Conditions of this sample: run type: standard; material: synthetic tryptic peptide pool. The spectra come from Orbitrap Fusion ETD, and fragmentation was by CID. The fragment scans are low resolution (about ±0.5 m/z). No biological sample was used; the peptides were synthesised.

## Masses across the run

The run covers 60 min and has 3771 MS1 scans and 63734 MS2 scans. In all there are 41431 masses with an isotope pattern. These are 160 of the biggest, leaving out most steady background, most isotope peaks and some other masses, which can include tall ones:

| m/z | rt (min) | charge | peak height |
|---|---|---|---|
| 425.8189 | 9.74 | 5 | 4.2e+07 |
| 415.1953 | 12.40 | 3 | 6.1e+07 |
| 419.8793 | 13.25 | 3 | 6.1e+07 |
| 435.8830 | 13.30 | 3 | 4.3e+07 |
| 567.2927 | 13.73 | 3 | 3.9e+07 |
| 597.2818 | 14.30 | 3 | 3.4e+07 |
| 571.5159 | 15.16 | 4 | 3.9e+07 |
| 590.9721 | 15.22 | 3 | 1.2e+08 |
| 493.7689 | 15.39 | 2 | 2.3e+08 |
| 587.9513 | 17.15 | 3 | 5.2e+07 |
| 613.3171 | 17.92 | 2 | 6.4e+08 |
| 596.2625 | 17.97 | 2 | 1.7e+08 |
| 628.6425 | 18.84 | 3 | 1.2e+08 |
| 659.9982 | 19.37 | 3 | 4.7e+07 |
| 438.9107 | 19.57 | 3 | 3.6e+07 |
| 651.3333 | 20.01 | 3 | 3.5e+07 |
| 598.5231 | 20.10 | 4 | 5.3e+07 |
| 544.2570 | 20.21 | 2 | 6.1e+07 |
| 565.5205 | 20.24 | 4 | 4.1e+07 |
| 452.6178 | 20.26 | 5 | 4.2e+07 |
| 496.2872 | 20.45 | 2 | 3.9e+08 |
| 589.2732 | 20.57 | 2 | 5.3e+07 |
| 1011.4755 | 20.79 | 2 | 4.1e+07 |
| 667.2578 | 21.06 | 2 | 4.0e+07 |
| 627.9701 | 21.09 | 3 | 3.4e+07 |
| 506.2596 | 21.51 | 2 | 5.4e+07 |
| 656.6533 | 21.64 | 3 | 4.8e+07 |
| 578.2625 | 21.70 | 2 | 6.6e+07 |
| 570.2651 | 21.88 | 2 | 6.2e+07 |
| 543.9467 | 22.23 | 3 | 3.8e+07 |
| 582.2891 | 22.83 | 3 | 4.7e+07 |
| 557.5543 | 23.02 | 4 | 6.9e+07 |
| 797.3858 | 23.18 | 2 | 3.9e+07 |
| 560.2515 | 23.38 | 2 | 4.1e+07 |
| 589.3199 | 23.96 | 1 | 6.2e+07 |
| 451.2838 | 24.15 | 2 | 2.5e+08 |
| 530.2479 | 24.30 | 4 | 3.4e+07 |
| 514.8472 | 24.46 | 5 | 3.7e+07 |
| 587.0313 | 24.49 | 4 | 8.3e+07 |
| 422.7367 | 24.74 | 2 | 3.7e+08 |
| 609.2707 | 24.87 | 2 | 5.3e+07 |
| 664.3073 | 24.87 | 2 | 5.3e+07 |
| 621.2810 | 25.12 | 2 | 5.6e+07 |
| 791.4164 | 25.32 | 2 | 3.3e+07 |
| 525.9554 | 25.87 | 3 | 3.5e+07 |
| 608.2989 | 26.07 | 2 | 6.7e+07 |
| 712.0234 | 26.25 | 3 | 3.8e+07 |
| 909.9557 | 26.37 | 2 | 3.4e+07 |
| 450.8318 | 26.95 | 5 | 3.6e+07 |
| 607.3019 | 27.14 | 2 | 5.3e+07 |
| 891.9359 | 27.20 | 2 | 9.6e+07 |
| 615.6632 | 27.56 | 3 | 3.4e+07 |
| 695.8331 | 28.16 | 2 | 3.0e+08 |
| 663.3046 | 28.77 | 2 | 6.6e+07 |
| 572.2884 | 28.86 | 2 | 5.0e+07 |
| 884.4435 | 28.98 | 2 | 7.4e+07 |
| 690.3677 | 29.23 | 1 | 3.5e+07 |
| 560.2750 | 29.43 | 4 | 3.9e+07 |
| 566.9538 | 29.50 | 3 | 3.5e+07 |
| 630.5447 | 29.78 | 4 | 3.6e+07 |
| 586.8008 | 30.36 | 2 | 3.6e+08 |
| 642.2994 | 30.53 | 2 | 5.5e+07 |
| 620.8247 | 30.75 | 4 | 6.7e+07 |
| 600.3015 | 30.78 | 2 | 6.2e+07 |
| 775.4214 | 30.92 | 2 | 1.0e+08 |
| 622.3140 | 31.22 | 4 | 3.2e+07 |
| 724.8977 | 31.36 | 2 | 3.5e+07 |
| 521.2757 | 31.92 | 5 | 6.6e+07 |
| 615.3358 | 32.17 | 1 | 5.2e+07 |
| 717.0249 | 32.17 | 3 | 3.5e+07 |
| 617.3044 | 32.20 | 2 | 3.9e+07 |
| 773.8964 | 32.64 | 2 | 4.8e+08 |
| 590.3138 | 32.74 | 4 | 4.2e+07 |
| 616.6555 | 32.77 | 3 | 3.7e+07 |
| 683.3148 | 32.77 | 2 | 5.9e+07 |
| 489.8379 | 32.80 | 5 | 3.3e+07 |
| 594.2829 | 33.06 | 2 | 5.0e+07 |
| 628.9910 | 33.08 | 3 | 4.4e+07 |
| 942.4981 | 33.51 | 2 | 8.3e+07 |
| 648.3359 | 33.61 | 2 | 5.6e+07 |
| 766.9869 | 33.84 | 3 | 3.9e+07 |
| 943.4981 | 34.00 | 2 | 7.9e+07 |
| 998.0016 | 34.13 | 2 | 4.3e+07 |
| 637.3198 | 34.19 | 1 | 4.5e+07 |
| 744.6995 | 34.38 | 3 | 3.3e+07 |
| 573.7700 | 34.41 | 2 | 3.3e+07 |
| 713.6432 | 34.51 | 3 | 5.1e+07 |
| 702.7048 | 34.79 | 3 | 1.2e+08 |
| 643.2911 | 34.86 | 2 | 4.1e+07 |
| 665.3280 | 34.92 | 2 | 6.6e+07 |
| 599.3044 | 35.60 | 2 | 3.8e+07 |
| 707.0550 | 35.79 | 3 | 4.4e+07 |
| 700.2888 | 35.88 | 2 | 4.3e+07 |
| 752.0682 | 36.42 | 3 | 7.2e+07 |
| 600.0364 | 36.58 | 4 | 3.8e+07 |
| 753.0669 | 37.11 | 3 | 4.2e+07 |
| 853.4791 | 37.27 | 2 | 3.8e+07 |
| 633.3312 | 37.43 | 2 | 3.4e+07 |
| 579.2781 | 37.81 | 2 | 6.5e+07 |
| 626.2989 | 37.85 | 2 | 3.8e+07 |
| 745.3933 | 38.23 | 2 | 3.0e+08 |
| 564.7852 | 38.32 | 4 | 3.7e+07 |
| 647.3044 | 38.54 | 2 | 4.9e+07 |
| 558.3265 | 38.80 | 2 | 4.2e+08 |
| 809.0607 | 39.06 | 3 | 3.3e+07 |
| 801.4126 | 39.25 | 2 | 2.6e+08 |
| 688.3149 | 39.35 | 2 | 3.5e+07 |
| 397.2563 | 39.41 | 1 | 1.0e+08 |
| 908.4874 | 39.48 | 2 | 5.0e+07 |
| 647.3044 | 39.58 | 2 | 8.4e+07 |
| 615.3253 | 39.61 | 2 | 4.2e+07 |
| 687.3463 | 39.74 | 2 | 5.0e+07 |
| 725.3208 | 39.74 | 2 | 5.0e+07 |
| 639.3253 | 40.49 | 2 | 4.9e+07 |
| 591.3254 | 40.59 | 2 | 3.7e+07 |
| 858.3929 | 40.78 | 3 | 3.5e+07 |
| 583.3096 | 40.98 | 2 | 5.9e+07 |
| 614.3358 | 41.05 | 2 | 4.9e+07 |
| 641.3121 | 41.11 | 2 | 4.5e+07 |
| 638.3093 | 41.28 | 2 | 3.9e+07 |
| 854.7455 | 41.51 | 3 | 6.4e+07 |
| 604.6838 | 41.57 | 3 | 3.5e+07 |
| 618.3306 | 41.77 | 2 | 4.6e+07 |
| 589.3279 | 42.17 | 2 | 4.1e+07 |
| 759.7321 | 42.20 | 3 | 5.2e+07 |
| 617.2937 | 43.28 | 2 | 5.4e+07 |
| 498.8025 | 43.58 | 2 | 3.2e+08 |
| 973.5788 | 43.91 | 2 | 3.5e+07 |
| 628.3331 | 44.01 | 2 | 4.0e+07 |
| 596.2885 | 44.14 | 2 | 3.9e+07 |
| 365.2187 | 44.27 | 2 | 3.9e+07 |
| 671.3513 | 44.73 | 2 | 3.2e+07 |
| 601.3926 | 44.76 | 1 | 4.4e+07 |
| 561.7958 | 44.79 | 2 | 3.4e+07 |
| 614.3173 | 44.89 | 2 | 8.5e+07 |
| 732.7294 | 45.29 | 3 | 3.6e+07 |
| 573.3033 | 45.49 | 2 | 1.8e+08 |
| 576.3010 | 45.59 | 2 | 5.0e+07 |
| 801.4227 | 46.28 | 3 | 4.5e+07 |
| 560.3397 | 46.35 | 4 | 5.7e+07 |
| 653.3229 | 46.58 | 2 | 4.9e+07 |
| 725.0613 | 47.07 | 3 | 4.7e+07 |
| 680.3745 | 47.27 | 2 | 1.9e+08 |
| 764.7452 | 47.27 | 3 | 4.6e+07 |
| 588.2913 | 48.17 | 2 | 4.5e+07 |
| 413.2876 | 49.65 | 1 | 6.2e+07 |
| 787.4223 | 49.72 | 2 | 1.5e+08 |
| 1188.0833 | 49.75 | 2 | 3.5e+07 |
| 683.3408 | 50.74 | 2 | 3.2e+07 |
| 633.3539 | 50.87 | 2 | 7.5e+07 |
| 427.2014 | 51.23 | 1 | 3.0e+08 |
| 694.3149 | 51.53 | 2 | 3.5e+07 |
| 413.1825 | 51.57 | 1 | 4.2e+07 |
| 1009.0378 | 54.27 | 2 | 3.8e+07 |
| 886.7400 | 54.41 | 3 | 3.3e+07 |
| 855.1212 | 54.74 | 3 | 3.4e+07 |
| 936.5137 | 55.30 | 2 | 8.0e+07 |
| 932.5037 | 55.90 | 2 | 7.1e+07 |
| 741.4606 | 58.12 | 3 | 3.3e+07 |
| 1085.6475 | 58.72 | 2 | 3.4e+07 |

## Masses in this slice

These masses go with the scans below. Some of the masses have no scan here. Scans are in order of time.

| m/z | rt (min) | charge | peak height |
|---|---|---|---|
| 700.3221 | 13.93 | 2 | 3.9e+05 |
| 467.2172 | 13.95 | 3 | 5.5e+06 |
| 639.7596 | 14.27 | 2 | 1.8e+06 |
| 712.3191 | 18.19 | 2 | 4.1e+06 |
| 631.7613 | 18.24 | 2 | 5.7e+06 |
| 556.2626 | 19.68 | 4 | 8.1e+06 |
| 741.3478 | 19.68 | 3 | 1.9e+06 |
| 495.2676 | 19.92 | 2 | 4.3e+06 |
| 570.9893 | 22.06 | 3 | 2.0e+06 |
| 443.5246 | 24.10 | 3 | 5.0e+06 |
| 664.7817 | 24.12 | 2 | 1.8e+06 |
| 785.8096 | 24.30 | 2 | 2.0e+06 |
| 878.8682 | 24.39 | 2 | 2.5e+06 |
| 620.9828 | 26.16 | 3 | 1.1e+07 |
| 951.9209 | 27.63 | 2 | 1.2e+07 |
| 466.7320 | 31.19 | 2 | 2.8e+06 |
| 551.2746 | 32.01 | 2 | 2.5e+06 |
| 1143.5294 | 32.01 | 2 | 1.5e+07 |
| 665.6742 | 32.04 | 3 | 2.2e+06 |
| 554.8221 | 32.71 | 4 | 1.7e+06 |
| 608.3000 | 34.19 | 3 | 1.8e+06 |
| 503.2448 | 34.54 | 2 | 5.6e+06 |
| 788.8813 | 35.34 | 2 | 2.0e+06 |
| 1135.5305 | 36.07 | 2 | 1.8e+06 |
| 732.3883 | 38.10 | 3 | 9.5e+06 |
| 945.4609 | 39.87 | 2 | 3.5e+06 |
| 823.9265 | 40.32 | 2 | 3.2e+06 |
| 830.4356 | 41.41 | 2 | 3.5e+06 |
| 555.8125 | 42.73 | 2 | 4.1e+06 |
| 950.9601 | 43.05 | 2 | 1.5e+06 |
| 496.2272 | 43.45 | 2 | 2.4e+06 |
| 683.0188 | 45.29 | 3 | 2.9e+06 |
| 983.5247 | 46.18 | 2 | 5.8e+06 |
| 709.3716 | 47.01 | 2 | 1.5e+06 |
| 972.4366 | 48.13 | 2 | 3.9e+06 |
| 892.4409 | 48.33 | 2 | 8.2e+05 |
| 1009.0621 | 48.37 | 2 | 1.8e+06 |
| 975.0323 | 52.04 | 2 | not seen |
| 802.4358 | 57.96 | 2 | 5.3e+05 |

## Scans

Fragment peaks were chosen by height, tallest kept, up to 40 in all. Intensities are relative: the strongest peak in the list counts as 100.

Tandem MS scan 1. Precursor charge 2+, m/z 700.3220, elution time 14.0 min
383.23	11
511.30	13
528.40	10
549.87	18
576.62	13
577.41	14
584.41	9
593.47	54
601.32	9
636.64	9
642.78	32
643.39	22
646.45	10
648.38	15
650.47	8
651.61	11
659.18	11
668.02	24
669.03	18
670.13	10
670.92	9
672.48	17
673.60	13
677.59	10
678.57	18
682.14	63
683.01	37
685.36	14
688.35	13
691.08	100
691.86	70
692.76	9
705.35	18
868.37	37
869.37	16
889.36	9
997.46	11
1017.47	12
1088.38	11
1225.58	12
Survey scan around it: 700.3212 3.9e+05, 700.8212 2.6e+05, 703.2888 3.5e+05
Peak assignments: 383.23 is y3 | 511.30 is y4 | 549.87 is y9^2 | 593.47 is y10^2 | 642.78 is y11^2 | 648.38 is y5 | 688.35 is y6-NH3 | 691.08 is precursor-H2O^2 | 705.35 is y6 | 868.37 is y7 | 869.37 is y7 13C | 889.36 is b8 | 997.46 is y8 | 1017.47 is b9 | 1088.38 is b10 | 1225.58 is b11
Candidate: DVSTEYGHQAHR
ID confidence: 0.99

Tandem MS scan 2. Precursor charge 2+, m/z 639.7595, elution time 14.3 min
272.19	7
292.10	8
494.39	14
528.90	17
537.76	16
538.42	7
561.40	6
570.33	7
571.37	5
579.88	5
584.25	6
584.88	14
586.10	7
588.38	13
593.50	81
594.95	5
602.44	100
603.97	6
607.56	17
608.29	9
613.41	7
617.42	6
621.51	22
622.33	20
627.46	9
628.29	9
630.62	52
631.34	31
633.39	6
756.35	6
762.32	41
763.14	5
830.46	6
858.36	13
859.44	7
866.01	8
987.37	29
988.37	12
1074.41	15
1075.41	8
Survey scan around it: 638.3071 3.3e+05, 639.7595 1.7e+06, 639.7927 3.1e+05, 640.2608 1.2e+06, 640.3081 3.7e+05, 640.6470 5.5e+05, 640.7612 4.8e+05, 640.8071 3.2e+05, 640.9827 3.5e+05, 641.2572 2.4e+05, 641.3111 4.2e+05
Peak assignments: 494.39 is b8^2 | 528.90 is b9-H2O^2 | 537.76 is b9^2 | 570.33 is b5 | 602.44 is b10^2 | 630.62 is precursor-H2O^2 | 858.36 is b7 | 859.44 is b7 13C | 987.37 is b8 | 988.37 is b8 13C | 1074.41 is b9 | 1075.41 is b9 13C
Candidate: M[Oxidation]ATLHC[Carbamidomethyl]QESEG
ID confidence: 0.99

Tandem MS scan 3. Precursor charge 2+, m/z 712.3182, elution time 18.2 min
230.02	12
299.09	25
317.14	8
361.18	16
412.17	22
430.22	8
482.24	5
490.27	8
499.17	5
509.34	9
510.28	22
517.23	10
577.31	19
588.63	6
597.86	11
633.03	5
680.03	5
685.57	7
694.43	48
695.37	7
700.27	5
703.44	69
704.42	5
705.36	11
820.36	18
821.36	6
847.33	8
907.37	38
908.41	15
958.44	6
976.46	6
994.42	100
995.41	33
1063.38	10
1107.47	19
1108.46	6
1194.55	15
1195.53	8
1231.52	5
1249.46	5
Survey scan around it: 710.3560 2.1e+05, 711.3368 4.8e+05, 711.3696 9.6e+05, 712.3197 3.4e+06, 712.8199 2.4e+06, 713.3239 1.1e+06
Peak assignments: 230.02 is b2 | 299.09 is b3-H2O | 317.14 is b3 | 361.18 is y3 | 412.17 is b4-H2O | 430.22 is b4 | 490.27 is y4 | 499.17 is b5-H2O | 517.23 is b5 | 577.31 is y5 | 597.86 is y11^2 | 703.44 is precursor-H2O^2 | 705.36 is y6 | 820.36 is y7 | 821.36 is y7 13C | 847.33 is b8 | 907.37 is y8 | 908.41 is y8 13C | 976.46 is y9-H2O | 994.42 is y9 | 995.41 is y9 13C | 1063.38 is b10 | 1107.47 is y10 | 1108.46 is y10 13C | 1194.55 is y11 | 1195.53 is y11 13C | 1231.52 is b12-H2O | 1249.46 is b12
Candidate: NDSLSSDQSESVR
ID confidence: 0.99

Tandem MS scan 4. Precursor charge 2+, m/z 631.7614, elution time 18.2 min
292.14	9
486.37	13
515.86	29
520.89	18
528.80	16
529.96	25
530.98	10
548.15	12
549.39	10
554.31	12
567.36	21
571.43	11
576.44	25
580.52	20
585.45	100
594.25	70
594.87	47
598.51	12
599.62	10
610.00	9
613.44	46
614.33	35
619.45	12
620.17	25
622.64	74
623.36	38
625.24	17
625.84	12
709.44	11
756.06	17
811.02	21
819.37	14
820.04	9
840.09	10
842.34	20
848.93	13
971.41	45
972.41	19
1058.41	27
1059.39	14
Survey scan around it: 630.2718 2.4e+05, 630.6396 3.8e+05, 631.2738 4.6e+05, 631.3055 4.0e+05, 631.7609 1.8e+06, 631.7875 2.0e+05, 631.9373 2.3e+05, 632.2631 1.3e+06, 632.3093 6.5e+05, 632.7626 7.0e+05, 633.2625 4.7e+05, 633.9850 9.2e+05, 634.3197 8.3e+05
Compared with scan 2, this peptide measures about 16.00 Da lighter. Moved by the same mass, divided by the ion's charge: scan 2's b5 to 554.31, b7 to 842.34, b8 to 971.41, b8^2 to 486.37, b9 to 1058.41.
Peak assignments: 292.14 is y3 | 486.37 is b8^2 | 554.31 is b5 | 594.25 is b10^2 | 622.64 is precursor-H2O^2 | 709.44 is y6 | 842.34 is b7 | 971.41 is b8 | 972.41 is b8 13C | 1058.41 is b9 | 1059.39 is b9 13C
Candidate: MATLHC[Carbamidomethyl]QESEG
ID confidence: 0.99

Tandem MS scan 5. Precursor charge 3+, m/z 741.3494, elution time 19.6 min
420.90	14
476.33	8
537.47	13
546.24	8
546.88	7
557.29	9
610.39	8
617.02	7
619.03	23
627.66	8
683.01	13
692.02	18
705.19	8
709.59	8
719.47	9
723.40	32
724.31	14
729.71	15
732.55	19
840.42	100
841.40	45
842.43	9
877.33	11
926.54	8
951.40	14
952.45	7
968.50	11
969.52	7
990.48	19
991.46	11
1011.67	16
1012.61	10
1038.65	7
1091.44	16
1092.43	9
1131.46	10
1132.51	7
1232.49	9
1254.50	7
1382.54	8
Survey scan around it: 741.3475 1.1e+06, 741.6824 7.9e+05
Peak assignments: 420.90 is y8^2 | 537.47 is b11-H2O^2 | 546.24 is b11^2 | 557.29 is y5 | 617.02 is y11^2 | 627.66 is b12^2 | 683.01 is b13-H2O^2 | 692.02 is b13^2 | 840.42 is y8 | 841.40 is y8 13C | 877.33 is b9 | 951.40 is y9-NH3 | 952.45 is y9-NH3 13C | 968.50 is y9 | 990.48 is b10 | 991.46 is b10 13C | 1038.65 is b20^2 | 1091.44 is b11 | 1092.43 is b11 13C | 1131.46 is y10 | 1132.51 is y10 13C | 1232.49 is y11 | 1254.50 is b12 | 1382.54 is b13
Candidate: RAGSSGNSC[Carbamidomethyl]ITYQPSVSGEHK
ID confidence: 0.90

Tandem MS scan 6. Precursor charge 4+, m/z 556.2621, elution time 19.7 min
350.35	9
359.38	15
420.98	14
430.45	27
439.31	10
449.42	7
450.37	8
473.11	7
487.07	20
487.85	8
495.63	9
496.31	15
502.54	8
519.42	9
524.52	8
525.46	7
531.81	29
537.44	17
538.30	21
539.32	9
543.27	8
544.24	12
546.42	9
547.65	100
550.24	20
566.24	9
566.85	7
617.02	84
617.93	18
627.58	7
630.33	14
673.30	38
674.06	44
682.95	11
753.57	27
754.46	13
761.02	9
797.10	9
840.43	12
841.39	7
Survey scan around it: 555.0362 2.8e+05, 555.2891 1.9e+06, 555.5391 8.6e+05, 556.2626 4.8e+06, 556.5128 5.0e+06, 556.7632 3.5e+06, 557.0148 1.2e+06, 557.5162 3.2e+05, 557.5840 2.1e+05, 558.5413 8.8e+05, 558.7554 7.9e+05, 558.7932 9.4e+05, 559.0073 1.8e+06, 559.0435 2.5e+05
The same neutral mass as scan 5, at another charge and at about the same time. Shared peaks include scan 5's b11^2, y8, y8^2 and y11^2.
Peak assignments: 359.38 is b8^2 | 420.98 is y8^2 | 439.31 is b9^2 | 449.42 is y12^3 | 495.63 is b10^2 | 531.81 is y14^3 | 537.44 is b11-H2O^2 | 546.42 is b11^2 | 566.24 is y10^2 | 617.02 is y11^2 | 630.33 is b7 | 673.30 is y12^2 | 682.95 is b13-H2O^2 | 753.57 is y13^2 | 797.10 is y14^2 | 840.43 is y8 | 841.39 is y8 13C
Candidate: RAGSSGNSC[Carbamidomethyl]ITYQPSVSGEHK
ID confidence: 0.90

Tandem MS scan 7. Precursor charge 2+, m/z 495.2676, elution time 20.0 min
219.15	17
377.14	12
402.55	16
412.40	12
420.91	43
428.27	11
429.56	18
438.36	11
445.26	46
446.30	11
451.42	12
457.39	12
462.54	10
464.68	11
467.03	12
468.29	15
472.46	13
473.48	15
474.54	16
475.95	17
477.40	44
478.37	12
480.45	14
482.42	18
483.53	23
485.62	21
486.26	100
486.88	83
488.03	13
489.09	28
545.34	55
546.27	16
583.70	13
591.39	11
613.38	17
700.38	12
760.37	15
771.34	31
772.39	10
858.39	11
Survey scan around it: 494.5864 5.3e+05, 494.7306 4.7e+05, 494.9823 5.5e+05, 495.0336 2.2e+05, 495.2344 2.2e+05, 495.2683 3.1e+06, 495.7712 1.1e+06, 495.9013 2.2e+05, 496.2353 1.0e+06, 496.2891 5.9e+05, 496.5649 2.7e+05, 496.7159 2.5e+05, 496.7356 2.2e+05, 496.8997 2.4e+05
Peak assignments: 219.15 is y2 | 377.14 is y4 | 428.27 is b4-NH3 | 445.26 is b4 | 446.30 is b4 13C | 486.26 is precursor-H2O^2 | 545.34 is y6 | 546.27 is y6 13C | 613.38 is b6 | 700.38 is b7 | 760.37 is y8 | 771.34 is b8 | 772.39 is b8 13C | 858.39 is b9
Candidate: TKNTPASASL
ID confidence: 0.99

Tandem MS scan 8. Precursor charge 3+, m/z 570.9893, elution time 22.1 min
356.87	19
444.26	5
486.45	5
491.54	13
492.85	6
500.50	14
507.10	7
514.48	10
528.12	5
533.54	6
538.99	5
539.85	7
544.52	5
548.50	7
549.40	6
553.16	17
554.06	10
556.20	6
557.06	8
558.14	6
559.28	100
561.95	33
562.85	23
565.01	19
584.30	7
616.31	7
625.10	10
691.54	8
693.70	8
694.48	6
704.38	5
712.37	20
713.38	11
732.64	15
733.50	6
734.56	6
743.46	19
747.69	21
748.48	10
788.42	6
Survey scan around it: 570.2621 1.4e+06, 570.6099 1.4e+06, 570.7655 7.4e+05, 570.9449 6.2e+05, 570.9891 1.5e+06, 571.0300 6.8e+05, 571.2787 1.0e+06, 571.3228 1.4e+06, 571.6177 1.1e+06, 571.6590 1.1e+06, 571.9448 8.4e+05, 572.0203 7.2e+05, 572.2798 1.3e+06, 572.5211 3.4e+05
Peak assignments: 356.87 is y8^2 or b6^2 | 500.50 is y11^2 or b9^2 | 584.30 is b5 | 712.37 is y8 or b6
Candidate: IQRVSQVSTPGAGVSPK
ID confidence: 0.65

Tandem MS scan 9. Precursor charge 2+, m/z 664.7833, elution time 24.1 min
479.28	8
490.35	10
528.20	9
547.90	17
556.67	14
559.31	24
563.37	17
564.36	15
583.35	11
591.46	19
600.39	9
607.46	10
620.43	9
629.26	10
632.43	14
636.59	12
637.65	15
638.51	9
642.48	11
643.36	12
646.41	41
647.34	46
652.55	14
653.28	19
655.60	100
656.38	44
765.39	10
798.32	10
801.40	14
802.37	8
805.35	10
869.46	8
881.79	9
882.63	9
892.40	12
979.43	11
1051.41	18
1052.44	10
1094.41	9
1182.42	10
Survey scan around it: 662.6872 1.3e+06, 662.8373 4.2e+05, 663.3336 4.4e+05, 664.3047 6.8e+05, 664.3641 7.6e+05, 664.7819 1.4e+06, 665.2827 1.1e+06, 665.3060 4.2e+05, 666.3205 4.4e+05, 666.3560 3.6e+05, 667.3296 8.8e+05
Peak assignments: 490.35 is y8^2 | 547.90 is y9^2 | 559.31 is y4 | 591.46 is y10^2 | 655.60 is precursor-H2O^2 | 805.35 is y6 | 892.40 is y7 | 979.43 is y8 | 1094.41 is y9 | 1182.42 is b10
Candidate: FSDSSMDHFQK
ID confidence: 0.99

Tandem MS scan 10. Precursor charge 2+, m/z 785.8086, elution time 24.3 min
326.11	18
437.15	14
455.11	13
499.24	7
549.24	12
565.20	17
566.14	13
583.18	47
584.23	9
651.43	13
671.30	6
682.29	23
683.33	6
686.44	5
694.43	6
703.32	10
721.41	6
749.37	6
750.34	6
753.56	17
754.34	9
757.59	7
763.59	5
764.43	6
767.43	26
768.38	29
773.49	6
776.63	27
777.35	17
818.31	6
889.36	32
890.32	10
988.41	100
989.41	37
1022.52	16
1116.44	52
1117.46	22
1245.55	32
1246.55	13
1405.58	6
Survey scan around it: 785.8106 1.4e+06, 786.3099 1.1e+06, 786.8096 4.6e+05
Peak assignments: 326.11 is y2 | 437.15 is y3-H2O | 455.11 is y3 | 565.20 is y4-H2O | 583.18 is y4 | 584.23 is y4 13C | 671.30 is b7 | 682.29 is y5 | 683.33 is y5 13C | 703.32 is b13^2 | 776.63 is precursor-H2O^2 | 818.31 is b8 | 889.36 is b9 | 890.32 is b9 13C | 988.41 is b10 | 989.41 is b10 13C | 1116.44 is b11 | 1117.46 is b11 13C | 1245.55 is b12 | 1246.55 is b12 13C | 1405.58 is b13
Candidate: SGC[Carbamidomethyl]AASHFAVQEC[Carbamidomethyl]M[Oxidation]
ID confidence: 0.98

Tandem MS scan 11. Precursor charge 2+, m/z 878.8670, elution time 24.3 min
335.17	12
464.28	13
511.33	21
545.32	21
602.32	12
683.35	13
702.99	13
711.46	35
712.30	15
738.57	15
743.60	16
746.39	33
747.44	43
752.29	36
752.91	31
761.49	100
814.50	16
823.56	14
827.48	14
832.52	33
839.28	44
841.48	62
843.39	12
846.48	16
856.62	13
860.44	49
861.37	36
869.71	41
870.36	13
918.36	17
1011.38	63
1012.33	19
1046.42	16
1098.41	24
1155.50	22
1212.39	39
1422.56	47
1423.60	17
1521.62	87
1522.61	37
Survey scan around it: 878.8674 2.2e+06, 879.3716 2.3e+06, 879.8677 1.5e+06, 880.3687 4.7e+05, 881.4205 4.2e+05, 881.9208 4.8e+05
Peak assignments: 335.17 is y3 | 464.28 is b4 | 545.32 is y5 | 602.32 is y6 | 683.35 is a6 | 711.46 is b6 | 712.30 is b6 13C | 746.39 is y8 | 761.49 is b15^2 | 839.28 is b7 | 841.48 is b16^2 | 843.39 is y9-H2O | 861.37 is y9 | 869.71 is precursor-H2O^2 | 918.36 is y10 | 1011.38 is b9 | 1012.33 is b9 13C | 1046.42 is y11 | 1098.41 is b10 | 1155.50 is b11 | 1212.39 is b12 | 1422.56 is b14 | 1423.60 is b14 13C | 1521.62 is b15 | 1522.61 is b15 13C
Candidate: YGKDSC[Carbamidomethyl]QGDSGGPLVC[Carbamidomethyl]G
ID confidence: 0.99

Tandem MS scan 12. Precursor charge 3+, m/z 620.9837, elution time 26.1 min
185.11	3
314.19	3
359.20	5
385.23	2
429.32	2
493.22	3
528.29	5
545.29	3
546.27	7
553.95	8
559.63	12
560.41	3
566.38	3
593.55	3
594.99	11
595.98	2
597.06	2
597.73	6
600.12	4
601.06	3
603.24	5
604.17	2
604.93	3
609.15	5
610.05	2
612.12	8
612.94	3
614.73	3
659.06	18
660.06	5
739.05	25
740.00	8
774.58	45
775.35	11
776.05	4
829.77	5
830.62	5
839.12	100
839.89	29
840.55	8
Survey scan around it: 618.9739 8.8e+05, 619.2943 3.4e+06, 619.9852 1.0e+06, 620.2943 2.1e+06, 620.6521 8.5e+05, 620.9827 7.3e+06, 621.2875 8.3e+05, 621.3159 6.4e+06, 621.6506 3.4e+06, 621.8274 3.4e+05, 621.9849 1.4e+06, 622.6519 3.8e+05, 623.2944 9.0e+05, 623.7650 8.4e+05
Peak assignments: 185.11 is b2 | 385.23 is b4 | 429.32 is y4 | 545.29 is b5 | 553.95 is y17-H2O^3 or y17-NH3^3 | 559.63 is y17^3 | 566.38 is y11^2 | 594.99 is y12^2 | 659.06 is y14^2 | 739.05 is y15^2 | 774.58 is y16^2 | 839.12 is y17^2
Candidate: ALEAC[Carbamidomethyl]GAGGLGSQM[Oxidation]IPGKK
ID confidence: 0.90

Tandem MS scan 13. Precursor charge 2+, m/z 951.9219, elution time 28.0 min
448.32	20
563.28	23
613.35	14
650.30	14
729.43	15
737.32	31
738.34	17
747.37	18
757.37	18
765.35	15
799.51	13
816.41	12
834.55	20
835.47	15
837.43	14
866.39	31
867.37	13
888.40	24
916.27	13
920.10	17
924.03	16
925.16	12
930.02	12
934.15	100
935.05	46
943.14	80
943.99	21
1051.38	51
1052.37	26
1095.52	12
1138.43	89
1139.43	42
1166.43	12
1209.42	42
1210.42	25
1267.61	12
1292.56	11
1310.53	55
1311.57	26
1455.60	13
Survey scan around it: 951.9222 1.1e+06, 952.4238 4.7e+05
Peak assignments: 448.32 is y4 | 563.28 is y5 | 650.30 is y6 | 737.32 is y7 | 738.34 is y7 13C | 747.37 is b8-H2O | 765.35 is b8 | 799.51 is y16^2 | 866.39 is y8 | 867.37 is y8 13C | 943.14 is precursor-H2O^2 | 1051.38 is y10 | 1052.37 is y10 13C | 1138.43 is y11 | 1139.43 is y11 13C | 1166.43 is b12 | 1209.42 is y12 | 1210.42 is y12 13C | 1292.56 is y13-H2O | 1310.53 is y13 | 1311.57 is y13 13C | 1455.60 is b15
Candidate: FSASSLTASGQESSN[Deamidated]GTDR
ID confidence: 0.98

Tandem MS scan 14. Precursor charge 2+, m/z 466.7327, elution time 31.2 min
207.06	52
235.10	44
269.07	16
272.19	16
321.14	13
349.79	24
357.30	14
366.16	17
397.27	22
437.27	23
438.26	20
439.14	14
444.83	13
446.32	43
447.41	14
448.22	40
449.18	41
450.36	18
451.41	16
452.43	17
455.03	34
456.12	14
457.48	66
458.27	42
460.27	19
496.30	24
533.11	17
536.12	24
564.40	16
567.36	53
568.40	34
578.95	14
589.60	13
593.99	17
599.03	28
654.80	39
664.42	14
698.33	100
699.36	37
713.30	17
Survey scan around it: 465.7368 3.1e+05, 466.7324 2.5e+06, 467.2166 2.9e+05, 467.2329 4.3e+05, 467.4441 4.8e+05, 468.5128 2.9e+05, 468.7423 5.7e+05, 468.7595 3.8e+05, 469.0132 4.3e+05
Peak assignments: 207.06 is a2 | 235.10 is b2 | 269.07 is y2 | 349.79 is y6^2 | 366.16 is b3 | 397.27 is y3 | 437.27 is b4 | 457.48 is precursor-H2O^2 | 496.30 is y4 | 567.36 is y5 | 664.42 is b6 | 698.33 is y6 | 699.36 is y6 13C
Candidate: SFMAVKSY
ID confidence: 0.99

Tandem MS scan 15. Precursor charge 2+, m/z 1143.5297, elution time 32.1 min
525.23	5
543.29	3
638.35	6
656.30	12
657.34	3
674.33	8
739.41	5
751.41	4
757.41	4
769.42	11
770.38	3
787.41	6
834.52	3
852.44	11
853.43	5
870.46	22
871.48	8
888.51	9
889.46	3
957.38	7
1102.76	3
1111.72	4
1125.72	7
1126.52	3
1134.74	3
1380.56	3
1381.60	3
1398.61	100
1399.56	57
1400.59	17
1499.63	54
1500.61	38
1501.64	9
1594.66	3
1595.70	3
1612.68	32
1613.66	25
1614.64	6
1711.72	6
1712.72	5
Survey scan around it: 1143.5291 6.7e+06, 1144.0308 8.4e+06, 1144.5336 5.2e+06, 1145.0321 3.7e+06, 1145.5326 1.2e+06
Peak assignments: 656.30 is b7-H2O | 674.33 is b7 | 769.42 is b8-H2O | 787.41 is b8 | 852.44 is y7-H2O | 870.46 is b9-H2O or y7 | 888.51 is b9 | 889.46 is b9 13C | 957.38 is y8 | 1134.74 is precursor-H2O^2 | 1380.56 is y12-H2O | 1398.61 is y12 | 1399.56 is y12 13C | 1499.63 is y13 | 1500.61 is y13 13C | 1594.66 is y14-H2O | 1612.68 is y14 | 1613.66 is y14 13C | 1711.72 is y15 | 1712.72 is y15 13C
Candidate: LSSDATVLTPNTESSC[Carbamidomethyl]DLM[Oxidation]TK
ID confidence: 0.90

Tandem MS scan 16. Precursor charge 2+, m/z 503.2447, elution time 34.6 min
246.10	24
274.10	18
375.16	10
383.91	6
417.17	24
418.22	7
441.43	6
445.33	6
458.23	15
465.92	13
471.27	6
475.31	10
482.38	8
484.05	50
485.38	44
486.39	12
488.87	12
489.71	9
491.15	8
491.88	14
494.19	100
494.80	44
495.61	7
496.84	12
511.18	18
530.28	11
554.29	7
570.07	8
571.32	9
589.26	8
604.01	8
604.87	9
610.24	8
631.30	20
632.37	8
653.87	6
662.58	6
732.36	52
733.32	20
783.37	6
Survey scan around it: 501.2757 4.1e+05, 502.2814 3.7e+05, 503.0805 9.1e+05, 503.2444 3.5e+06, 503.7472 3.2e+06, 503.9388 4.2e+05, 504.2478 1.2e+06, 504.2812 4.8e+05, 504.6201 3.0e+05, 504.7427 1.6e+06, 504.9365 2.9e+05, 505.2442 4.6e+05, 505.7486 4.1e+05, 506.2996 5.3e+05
Peak assignments: 246.10 is a2 | 274.10 is b2 | 375.16 is b3 | 417.17 is y4 | 418.22 is y4 13C | 458.23 is b4-H2O | 465.92 is b8^2 | 494.19 is precursor-H2O^2 | 530.28 is y5 | 571.32 is b5-H2O | 589.26 is b5 | 631.30 is y6 | 632.37 is y6 13C | 732.36 is y7 | 733.32 is y7 13C | 783.37 is b7
Candidate: C[Carbamidomethyl]LTTIGHFG
ID confidence: 0.99

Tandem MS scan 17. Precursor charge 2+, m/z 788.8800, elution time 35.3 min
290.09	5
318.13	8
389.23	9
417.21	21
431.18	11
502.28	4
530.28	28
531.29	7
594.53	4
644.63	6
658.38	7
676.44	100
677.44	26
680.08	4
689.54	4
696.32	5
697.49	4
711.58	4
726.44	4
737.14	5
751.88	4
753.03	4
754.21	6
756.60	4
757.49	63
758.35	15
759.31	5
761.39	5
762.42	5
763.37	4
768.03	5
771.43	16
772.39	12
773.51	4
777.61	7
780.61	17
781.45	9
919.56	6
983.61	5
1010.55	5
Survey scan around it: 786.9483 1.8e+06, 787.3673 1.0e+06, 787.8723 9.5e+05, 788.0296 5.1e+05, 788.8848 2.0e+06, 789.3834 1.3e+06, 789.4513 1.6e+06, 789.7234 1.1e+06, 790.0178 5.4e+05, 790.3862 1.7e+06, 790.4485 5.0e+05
Peak assignments: none
Candidate: none found

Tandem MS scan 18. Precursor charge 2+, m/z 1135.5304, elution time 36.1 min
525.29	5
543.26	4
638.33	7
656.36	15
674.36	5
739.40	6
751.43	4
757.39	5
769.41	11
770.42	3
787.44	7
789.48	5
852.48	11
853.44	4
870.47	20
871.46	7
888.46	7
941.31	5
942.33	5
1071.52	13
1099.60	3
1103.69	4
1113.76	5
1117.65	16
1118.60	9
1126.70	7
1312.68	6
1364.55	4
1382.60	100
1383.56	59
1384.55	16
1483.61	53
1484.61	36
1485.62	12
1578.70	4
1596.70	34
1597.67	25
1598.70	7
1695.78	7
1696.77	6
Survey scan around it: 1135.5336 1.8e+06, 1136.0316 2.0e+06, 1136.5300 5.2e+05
Relative to scan 15, the neutral mass is about 16.00 Da lighter. The peaks in common include that scan's b7, b8 and b9. Shifted by that mass: that scan's y8 to 941.31, y12 to 1382.60, y13 to 1483.61, y14 to 1596.70, y15 to 1695.78.
Peak assignments: 656.36 is b7-H2O | 674.36 is b7 | 769.41 is b8-H2O | 787.44 is b8 | 870.47 is b9-H2O | 888.46 is b9 | 941.31 is y8 | 1071.52 is a11 | 1099.60 is b11 | 1126.70 is precursor-H2O^2 | 1312.68 is b13-NH3 | 1364.55 is y12-H2O | 1382.60 is y12 | 1383.56 is y12 13C | 1483.61 is y13 | 1484.61 is y13 13C | 1578.70 is y14-H2O | 1596.70 is y14 | 1597.67 is y14 13C | 1695.78 is y15 | 1696.77 is y15 13C
Candidate: LSSDATVLTPNTESSC[Carbamidomethyl]DLMTK
ID confidence: 0.90

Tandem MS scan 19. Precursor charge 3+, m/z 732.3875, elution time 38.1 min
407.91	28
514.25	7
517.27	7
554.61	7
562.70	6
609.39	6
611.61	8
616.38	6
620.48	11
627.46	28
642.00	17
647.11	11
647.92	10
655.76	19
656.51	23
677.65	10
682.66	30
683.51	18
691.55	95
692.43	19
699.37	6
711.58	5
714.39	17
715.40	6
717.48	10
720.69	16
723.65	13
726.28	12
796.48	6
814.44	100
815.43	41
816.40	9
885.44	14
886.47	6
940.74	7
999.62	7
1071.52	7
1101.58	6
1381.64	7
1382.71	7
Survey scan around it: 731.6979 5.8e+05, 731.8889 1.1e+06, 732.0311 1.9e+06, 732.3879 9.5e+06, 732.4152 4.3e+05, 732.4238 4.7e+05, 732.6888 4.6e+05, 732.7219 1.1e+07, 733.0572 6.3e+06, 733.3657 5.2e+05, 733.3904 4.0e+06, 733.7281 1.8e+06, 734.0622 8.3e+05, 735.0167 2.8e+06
Peak assignments: 407.91 is y7^2 | 517.27 is y4 | 562.70 is b10^2 | 616.38 is y5 | 620.48 is b11^2 | 647.11 is b12-H2O^2 | 655.76 is b12^2 | 691.55 is b13^2 | 699.37 is y6-H2O | 717.48 is y6 | 726.28 is precursor-H2O^3 | 796.48 is y7-H2O | 814.44 is y7 | 815.43 is y7 13C | 885.44 is y8 | 886.47 is y8 13C | 1071.52 is y10 | 1381.64 is b13 | 1382.71 is b13 13C
Candidate: QLGDRLNVEVDAAPTVDLNR
ID confidence: 0.90

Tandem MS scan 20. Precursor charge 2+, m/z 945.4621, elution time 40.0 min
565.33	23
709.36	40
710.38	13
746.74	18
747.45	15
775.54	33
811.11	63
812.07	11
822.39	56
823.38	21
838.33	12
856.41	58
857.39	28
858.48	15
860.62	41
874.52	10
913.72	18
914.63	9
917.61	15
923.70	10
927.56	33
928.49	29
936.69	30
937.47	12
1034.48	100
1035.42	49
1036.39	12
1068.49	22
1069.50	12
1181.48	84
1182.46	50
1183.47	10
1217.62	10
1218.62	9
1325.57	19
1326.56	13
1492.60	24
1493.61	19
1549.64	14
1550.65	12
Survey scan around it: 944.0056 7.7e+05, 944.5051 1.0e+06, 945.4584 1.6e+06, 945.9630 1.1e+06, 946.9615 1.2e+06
Peak assignments: 565.33 is y5 | 709.36 is b8 | 710.38 is b8 13C | 746.74 is y13^2 | 775.54 is y14^2 | 811.11 is y15^2 | 822.39 is y7 | 823.38 is y7 13C | 838.33 is b9-H2O | 856.41 is b9 | 857.39 is b9 13C | 860.62 is y16^2 | 936.69 is precursor-H2O^2 | 1034.48 is y9 | 1035.42 is y9 13C | 1068.49 is b11 | 1069.50 is b11 13C | 1181.48 is y10 | 1182.46 is y10 13C | 1325.57 is b13 | 1326.56 is b13 13C | 1492.60 is y13 | 1493.61 is y13 13C | 1549.64 is y14 | 1550.65 is y14 13C
Candidate: AVVAGPDVFPDPC[Carbamidomethyl]PGTYK
ID confidence: 0.99

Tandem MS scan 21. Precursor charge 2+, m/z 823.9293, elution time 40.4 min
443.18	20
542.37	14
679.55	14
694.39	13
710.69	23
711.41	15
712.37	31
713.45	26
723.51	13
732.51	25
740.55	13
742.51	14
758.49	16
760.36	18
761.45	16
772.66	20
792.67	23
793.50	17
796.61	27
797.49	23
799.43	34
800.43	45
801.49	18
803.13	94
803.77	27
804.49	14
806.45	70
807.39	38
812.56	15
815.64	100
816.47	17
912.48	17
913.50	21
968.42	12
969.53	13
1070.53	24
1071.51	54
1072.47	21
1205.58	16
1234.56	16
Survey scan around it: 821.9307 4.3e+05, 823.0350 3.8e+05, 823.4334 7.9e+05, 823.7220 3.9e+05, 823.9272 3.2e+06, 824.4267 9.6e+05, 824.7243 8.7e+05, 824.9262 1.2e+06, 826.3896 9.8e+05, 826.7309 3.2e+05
Peak assignments: 443.18 is y4 | 542.37 is y5 | 694.39 is y7-H2O | 712.37 is y7 | 799.43 is y8 | 912.48 is y9 | 1070.53 is y11
Candidate: LAQTYGTLSGLVASHE
ID confidence: 0.75

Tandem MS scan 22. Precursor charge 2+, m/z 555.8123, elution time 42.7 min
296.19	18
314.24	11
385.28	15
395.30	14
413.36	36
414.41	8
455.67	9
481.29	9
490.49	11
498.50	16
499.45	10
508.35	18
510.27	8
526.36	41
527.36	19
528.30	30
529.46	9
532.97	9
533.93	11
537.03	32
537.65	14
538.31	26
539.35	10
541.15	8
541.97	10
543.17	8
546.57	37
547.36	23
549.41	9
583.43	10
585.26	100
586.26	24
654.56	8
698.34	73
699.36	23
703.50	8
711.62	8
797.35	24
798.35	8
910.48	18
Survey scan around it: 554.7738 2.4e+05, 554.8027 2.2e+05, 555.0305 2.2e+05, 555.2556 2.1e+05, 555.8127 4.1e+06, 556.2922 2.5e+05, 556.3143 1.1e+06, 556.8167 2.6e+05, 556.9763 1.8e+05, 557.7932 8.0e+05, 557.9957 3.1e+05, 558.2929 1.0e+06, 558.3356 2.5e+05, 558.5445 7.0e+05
Peak assignments: 296.19 is b3-H2O | 314.24 is b3 | 385.28 is a4 | 395.30 is b4-H2O | 413.36 is b4 | 414.41 is b4 13C | 490.49 is b10^2 or y10-H2O^2 | 508.35 is b5-H2O | 510.27 is y5-H2O | 526.36 is b5 | 527.36 is b5 13C | 528.30 is y5 | 529.46 is y5 13C | 546.57 is precursor-H2O^2 | 583.43 is b6 | 585.26 is y6 | 586.26 is y6 13C | 698.34 is y7 | 699.36 is y7 13C | 797.35 is y8 | 798.35 is y8 13C | 910.48 is y9
Candidate: ISLVLGGDHSL
ID confidence: 0.99

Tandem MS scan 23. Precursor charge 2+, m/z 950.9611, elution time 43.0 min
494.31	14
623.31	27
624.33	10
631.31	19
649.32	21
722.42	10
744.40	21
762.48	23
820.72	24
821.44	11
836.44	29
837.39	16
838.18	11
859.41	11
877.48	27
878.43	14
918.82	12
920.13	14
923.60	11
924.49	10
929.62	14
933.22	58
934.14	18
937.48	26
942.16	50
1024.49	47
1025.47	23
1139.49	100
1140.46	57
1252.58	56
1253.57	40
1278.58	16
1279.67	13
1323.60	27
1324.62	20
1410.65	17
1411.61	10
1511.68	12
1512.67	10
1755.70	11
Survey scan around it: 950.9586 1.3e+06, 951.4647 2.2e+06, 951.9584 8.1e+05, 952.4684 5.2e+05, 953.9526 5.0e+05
Peak assignments: 494.31 is y4 | 623.31 is y5 | 624.33 is y5 13C | 631.31 is b6-H2O | 649.32 is b6 | 722.42 is y6 | 744.40 is b7-H2O | 762.48 is b7 | 836.44 is y7 | 837.39 is y7 13C | 859.41 is b8-H2O | 877.48 is b8 | 878.43 is b8 13C | 937.48 is y8 | 942.16 is precursor-H2O^2 | 1024.49 is y9 | 1025.47 is y9 13C | 1139.49 is y10 | 1140.46 is y10 13C | 1252.58 is y11 | 1253.57 is y11 13C | 1278.58 is b12 | 1279.67 is b12 13C | 1323.60 is y12 | 1324.62 is y12 13C | 1410.65 is y13 | 1411.61 is y13 13C | 1511.68 is y14 | 1512.67 is y14 13C
Candidate: FIETSALDSTNVEEAFK
ID confidence: 0.99

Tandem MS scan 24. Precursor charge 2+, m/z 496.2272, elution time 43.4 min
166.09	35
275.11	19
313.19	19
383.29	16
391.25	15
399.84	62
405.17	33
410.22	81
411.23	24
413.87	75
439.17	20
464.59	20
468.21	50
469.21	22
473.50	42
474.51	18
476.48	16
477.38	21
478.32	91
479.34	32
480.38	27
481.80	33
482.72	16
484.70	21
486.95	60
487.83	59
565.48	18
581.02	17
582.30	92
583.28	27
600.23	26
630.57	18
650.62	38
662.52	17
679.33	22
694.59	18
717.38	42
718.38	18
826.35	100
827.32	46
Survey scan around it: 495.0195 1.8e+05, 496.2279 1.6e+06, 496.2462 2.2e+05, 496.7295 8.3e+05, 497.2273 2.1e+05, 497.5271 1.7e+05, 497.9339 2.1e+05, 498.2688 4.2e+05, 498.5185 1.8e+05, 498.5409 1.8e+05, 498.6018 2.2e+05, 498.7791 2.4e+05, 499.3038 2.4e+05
Peak assignments: 166.09 is y1 | 275.11 is b2 | 313.19 is y2 | 410.22 is y3 | 411.23 is y3 13C | 413.87 is b7^2 | 439.17 is y7^2 | 469.21 is b4 | 486.95 is precursor-H2O^2 | 582.30 is b5 | 583.28 is b5 13C | 679.33 is b6 | 717.38 is y6 | 718.38 is y6 13C | 826.35 is b7 | 827.32 is b7 13C
Candidate: NC[Carbamidomethyl]GHIPFF
ID confidence: 0.99

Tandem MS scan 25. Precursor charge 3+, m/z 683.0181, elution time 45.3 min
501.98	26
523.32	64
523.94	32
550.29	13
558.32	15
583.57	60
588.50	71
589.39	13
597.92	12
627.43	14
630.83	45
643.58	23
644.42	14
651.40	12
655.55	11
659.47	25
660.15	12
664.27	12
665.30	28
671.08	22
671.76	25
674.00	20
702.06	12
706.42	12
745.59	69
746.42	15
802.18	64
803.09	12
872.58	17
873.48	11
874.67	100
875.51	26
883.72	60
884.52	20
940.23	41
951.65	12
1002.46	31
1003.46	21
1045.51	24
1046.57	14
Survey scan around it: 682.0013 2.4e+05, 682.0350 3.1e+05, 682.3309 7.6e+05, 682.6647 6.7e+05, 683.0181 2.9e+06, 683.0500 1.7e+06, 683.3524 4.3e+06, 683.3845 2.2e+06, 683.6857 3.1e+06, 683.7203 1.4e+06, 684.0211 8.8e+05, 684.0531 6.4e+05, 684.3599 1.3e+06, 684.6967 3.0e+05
Peak assignments: 501.98 is b9^2 | 523.32 is y9^2 | 550.29 is b10^2 | 671.76 is b12^2 or y12-H2O^2 | 706.42 is y6 | 802.18 is b7 | 803.09 is b7 13C | 1002.46 is b9 | 1003.46 is b9 13C | 1045.51 is y9 | 1046.57 is y9 13C
Candidate: FHVFVGDLSPEITTEDIK
ID confidence: 0.85

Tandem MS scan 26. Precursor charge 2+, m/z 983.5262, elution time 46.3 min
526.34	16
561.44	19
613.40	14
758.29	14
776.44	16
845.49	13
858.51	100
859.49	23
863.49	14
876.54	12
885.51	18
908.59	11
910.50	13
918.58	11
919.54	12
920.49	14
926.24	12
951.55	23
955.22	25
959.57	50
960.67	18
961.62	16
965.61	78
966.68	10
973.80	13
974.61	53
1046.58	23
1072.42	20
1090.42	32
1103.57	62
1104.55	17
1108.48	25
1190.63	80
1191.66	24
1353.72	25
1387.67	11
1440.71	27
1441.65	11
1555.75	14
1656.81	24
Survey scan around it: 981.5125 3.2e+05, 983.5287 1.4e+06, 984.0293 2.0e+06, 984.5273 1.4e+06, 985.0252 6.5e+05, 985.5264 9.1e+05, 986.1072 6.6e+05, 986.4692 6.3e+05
Peak assignments: 526.34 is b5 | 561.44 is y5 | 613.40 is b6 | 758.29 is b7-H2O | 776.44 is b7 | 845.49 is b8-H2O | 858.51 is y8 | 859.49 is y8 13C | 863.49 is b8 | 876.54 is y17-H2O^2 | 885.51 is y17^2 | 920.49 is b9 | 959.57 is y9 | 960.67 is y9 13C | 974.61 is precursor-H2O^2 | 1046.58 is y10 | 1090.42 is b11-H2O | 1103.57 is y11 | 1104.55 is y11 13C | 1108.48 is b11 | 1190.63 is y12 | 1191.66 is y12 13C | 1353.72 is y13 | 1387.67 is b14-H2O | 1440.71 is y14 | 1441.65 is y14 13C | 1555.75 is y15 | 1656.81 is y16
Candidate: PVITDSYSGSTPSITSLIK
ID confidence: 0.99

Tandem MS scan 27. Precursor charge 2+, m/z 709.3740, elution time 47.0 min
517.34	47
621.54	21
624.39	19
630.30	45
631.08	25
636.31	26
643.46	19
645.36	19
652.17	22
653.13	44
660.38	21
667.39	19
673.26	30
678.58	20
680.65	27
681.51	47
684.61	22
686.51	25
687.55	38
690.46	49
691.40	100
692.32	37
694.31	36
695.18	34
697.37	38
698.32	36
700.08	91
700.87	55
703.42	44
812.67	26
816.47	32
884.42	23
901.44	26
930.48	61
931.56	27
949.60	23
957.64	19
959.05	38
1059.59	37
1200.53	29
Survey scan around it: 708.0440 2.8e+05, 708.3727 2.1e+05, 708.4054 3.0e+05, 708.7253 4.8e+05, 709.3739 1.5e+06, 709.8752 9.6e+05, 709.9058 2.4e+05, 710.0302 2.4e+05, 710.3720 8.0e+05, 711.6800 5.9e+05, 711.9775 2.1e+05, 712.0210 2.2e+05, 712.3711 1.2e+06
Peak assignments: 517.34 is y5 | 630.30 is y11^2 | 700.08 is precursor-H2O^2 | 703.42 is y6 | 816.47 is y7 | 884.42 is b8-NH3 | 901.44 is b8 | 930.48 is y8 | 931.56 is y8 13C | 1059.59 is y9 | 1200.53 is b11
Candidate: SAAEENLWSLVAK
ID confidence: 0.99

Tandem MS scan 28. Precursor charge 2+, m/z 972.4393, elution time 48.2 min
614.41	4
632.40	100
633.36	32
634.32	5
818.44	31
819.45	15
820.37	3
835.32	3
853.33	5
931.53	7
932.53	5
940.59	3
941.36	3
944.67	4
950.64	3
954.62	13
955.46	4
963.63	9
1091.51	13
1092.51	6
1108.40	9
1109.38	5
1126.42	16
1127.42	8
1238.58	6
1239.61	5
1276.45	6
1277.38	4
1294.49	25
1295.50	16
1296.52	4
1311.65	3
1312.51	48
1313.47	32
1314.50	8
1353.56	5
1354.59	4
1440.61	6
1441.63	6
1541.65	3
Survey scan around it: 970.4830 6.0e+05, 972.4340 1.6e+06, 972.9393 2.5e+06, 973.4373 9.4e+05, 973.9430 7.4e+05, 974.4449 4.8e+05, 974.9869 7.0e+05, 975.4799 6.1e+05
Peak assignments: 614.41 is y6-H2O | 632.40 is y6 | 633.36 is y6 13C | 818.44 is y7 | 819.45 is y7 13C | 835.32 is b8-H2O | 853.33 is b8 | 931.53 is y8 | 963.63 is precursor-H2O^2 | 1091.51 is y9 | 1092.51 is y9 13C | 1108.40 is b10-H2O | 1109.38 is b10-H2O 13C | 1126.42 is b10 | 1127.42 is b10 13C | 1238.58 is y10 | 1239.61 is y10 13C | 1294.49 is b11-H2O | 1295.50 is b11-H2O 13C | 1312.51 is b11 | 1313.47 is b11 13C | 1353.56 is y11 | 1354.59 is y11 13C | 1440.61 is y12 | 1441.63 is y12 13C | 1541.65 is y13
Candidate: DDTATSDFC[Carbamidomethyl]LWPSTLSK
ID confidence: 0.99

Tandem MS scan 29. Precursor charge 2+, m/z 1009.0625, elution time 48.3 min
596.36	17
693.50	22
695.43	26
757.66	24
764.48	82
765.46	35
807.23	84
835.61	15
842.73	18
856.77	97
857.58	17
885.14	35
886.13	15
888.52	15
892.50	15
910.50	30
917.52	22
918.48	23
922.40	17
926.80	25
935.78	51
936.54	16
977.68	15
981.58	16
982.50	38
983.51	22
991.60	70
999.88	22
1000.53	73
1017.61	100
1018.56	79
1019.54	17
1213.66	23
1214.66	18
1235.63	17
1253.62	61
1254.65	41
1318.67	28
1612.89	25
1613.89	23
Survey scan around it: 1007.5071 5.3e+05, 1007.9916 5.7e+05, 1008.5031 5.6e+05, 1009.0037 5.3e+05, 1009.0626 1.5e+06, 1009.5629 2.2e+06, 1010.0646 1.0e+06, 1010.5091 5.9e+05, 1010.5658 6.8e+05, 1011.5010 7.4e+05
Peak assignments: 693.50 is b6 or b14^2 | 757.66 is b15^2 | 764.48 is b7 | 765.46 is b7 13C | 807.23 is b16^2 | 856.77 is b17^2 | 885.14 is b18^2 | 918.48 is b9 | 935.78 is b19^2 | 999.88 is precursor-H2O^2 | 1000.53 is y10 | 1017.61 is b10 | 1018.56 is b10 13C | 1213.66 is b12 | 1214.66 is b12 13C | 1235.63 is y13-H2O | 1253.62 is y13 | 1254.65 is y13 13C | 1612.89 is b16 | 1613.89 is b16 13C
Candidate: VHPLVFAPGVPVTAQVVGTE
ID confidence: 0.99

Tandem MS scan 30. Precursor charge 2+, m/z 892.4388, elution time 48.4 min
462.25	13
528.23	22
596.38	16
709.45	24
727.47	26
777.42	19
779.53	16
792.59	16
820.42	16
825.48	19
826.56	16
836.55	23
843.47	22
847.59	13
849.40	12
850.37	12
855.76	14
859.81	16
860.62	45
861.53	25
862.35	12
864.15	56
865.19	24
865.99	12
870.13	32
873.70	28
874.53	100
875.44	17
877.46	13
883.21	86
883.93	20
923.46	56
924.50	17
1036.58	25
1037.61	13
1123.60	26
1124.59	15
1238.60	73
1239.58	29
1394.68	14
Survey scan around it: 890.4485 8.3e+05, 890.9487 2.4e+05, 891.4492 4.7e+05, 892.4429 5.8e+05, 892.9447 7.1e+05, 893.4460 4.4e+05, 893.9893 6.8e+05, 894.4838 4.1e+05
Peak assignments: 462.25 is y4 | 528.23 is b7-H2O | 820.42 is y16^2 | 836.55 is y7 | 843.47 is b10-H2O | 864.15 is y17^2 | 883.21 is precursor-H2O^2 | 923.46 is y8 | 924.50 is y8 13C | 1036.58 is y9 | 1037.61 is y9 13C | 1123.60 is y10 | 1124.59 is y10 13C | 1238.60 is y11 | 1239.58 is y11 13C | 1394.68 is y13
Candidate: GSGTSGVDSLSNFIESVK
ID confidence: 0.99

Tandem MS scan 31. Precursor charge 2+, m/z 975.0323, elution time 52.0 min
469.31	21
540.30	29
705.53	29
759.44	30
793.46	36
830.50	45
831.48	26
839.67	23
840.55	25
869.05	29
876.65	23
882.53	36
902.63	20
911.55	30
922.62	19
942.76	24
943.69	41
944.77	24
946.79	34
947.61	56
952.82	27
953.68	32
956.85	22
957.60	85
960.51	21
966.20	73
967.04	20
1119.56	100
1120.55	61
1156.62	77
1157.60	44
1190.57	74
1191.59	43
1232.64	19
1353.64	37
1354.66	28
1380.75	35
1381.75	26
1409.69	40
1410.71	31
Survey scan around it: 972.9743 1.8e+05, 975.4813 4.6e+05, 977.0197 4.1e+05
Peak assignments: 759.44 is b7 | 830.50 is b8 | 831.48 is b8 13C | 966.20 is precursor-H2O^2 | 1119.56 is y10 | 1120.55 is y10 13C | 1190.57 is y11 | 1191.59 is y11 13C | 1353.64 is y12 | 1354.66 is y12 13C
Candidate: AALQVLYAPQDAVLSSFR
ID confidence: 0.60

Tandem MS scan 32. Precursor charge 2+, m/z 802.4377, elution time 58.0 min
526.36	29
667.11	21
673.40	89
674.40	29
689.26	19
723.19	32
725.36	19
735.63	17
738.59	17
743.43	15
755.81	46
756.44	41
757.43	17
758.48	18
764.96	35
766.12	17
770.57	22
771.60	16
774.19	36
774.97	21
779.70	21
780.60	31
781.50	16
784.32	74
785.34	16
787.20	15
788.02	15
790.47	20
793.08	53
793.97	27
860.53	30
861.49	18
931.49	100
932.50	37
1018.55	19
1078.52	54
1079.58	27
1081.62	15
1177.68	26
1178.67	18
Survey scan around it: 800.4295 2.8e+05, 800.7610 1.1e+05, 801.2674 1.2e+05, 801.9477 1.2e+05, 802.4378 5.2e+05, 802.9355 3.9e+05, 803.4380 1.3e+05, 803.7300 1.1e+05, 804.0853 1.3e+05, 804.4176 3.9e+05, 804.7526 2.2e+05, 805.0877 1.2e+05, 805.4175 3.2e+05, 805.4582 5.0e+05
Peak assignments: 526.36 is b5 | 673.40 is b6 | 674.40 is b6 13C | 770.57 is b7 | 931.49 is y10 | 932.50 is y10 13C | 1078.52 is y11 | 1079.58 is y11 13C
Candidate: LGELLFPSSLAGETLG
ID confidence: 0.55

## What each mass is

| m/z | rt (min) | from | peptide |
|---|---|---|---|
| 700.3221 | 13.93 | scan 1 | DVSTEYGHQAHR |
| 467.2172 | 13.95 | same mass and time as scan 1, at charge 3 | DVSTEYGHQAHR |
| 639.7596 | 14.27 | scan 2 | M[Oxidation]ATLHC[Carbamidomethyl]QESEG |
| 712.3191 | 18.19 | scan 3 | NDSLSSDQSESVR |
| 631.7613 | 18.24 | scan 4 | MATLHC[Carbamidomethyl]QESEG |
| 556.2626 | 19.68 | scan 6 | RAGSSGNSC[Carbamidomethyl]ITYQPSVSGEHK |
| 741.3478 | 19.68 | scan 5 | RAGSSGNSC[Carbamidomethyl]ITYQPSVSGEHK |
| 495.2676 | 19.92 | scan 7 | TKNTPASASL |
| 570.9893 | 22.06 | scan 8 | IQRVSQVSTPGAGVSPK (uncertain) |
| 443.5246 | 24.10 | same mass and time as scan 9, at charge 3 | FSDSSMDHFQK |
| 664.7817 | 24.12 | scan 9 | FSDSSMDHFQK |
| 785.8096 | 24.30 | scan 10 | SGC[Carbamidomethyl]AASHFAVQEC[Carbamidomethyl]M[Oxidation] |
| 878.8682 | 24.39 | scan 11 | YGKDSC[Carbamidomethyl]QGDSGGPLVC[Carbamidomethyl]G |
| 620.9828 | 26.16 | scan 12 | ALEAC[Carbamidomethyl]GAGGLGSQM[Oxidation]IPGKK |
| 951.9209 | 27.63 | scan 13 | FSASSLTASGQESSN[Deamidated]GTDR |
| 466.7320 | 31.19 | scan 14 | SFMAVKSY |
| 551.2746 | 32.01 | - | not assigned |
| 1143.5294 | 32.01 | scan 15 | LSSDATVLTPNTESSC[Carbamidomethyl]DLM[Oxidation]TK |
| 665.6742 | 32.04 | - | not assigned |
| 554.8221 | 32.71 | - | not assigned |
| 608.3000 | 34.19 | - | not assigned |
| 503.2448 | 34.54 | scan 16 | C[Carbamidomethyl]LTTIGHFG |
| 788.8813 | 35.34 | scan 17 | not assigned |
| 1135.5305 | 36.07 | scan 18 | LSSDATVLTPNTESSC[Carbamidomethyl]DLMTK |
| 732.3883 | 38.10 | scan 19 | QLGDRLNVEVDAAPTVDLNR |
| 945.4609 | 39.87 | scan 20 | AVVAGPDVFPDPC[Carbamidomethyl]PGTYK |
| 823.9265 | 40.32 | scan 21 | LAQTYGTLSGLVASHE (uncertain) |
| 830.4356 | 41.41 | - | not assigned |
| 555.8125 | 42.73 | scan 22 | ISLVLGGDHSL |
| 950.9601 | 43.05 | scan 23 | FIETSALDSTNVEEAFK |
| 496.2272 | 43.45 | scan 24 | NC[Carbamidomethyl]GHIPFF |
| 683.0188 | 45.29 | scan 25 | FHVFVGDLSPEITTEDIK |
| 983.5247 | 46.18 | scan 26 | PVITDSYSGSTPSITSLIK |
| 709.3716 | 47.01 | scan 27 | SAAEENLWSLVAK |
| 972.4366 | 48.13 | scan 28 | DDTATSDFC[Carbamidomethyl]LWPSTLSK |
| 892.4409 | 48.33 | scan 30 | GSGTSGVDSLSNFIESVK |
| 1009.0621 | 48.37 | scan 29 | VHPLVFAPGVPVTAQVVGTE |
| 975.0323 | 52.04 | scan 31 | AALQVLYAPQDAVLSSFR (uncertain) |
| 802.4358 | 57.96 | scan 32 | LGELLFPSSLAGETLG (uncertain) |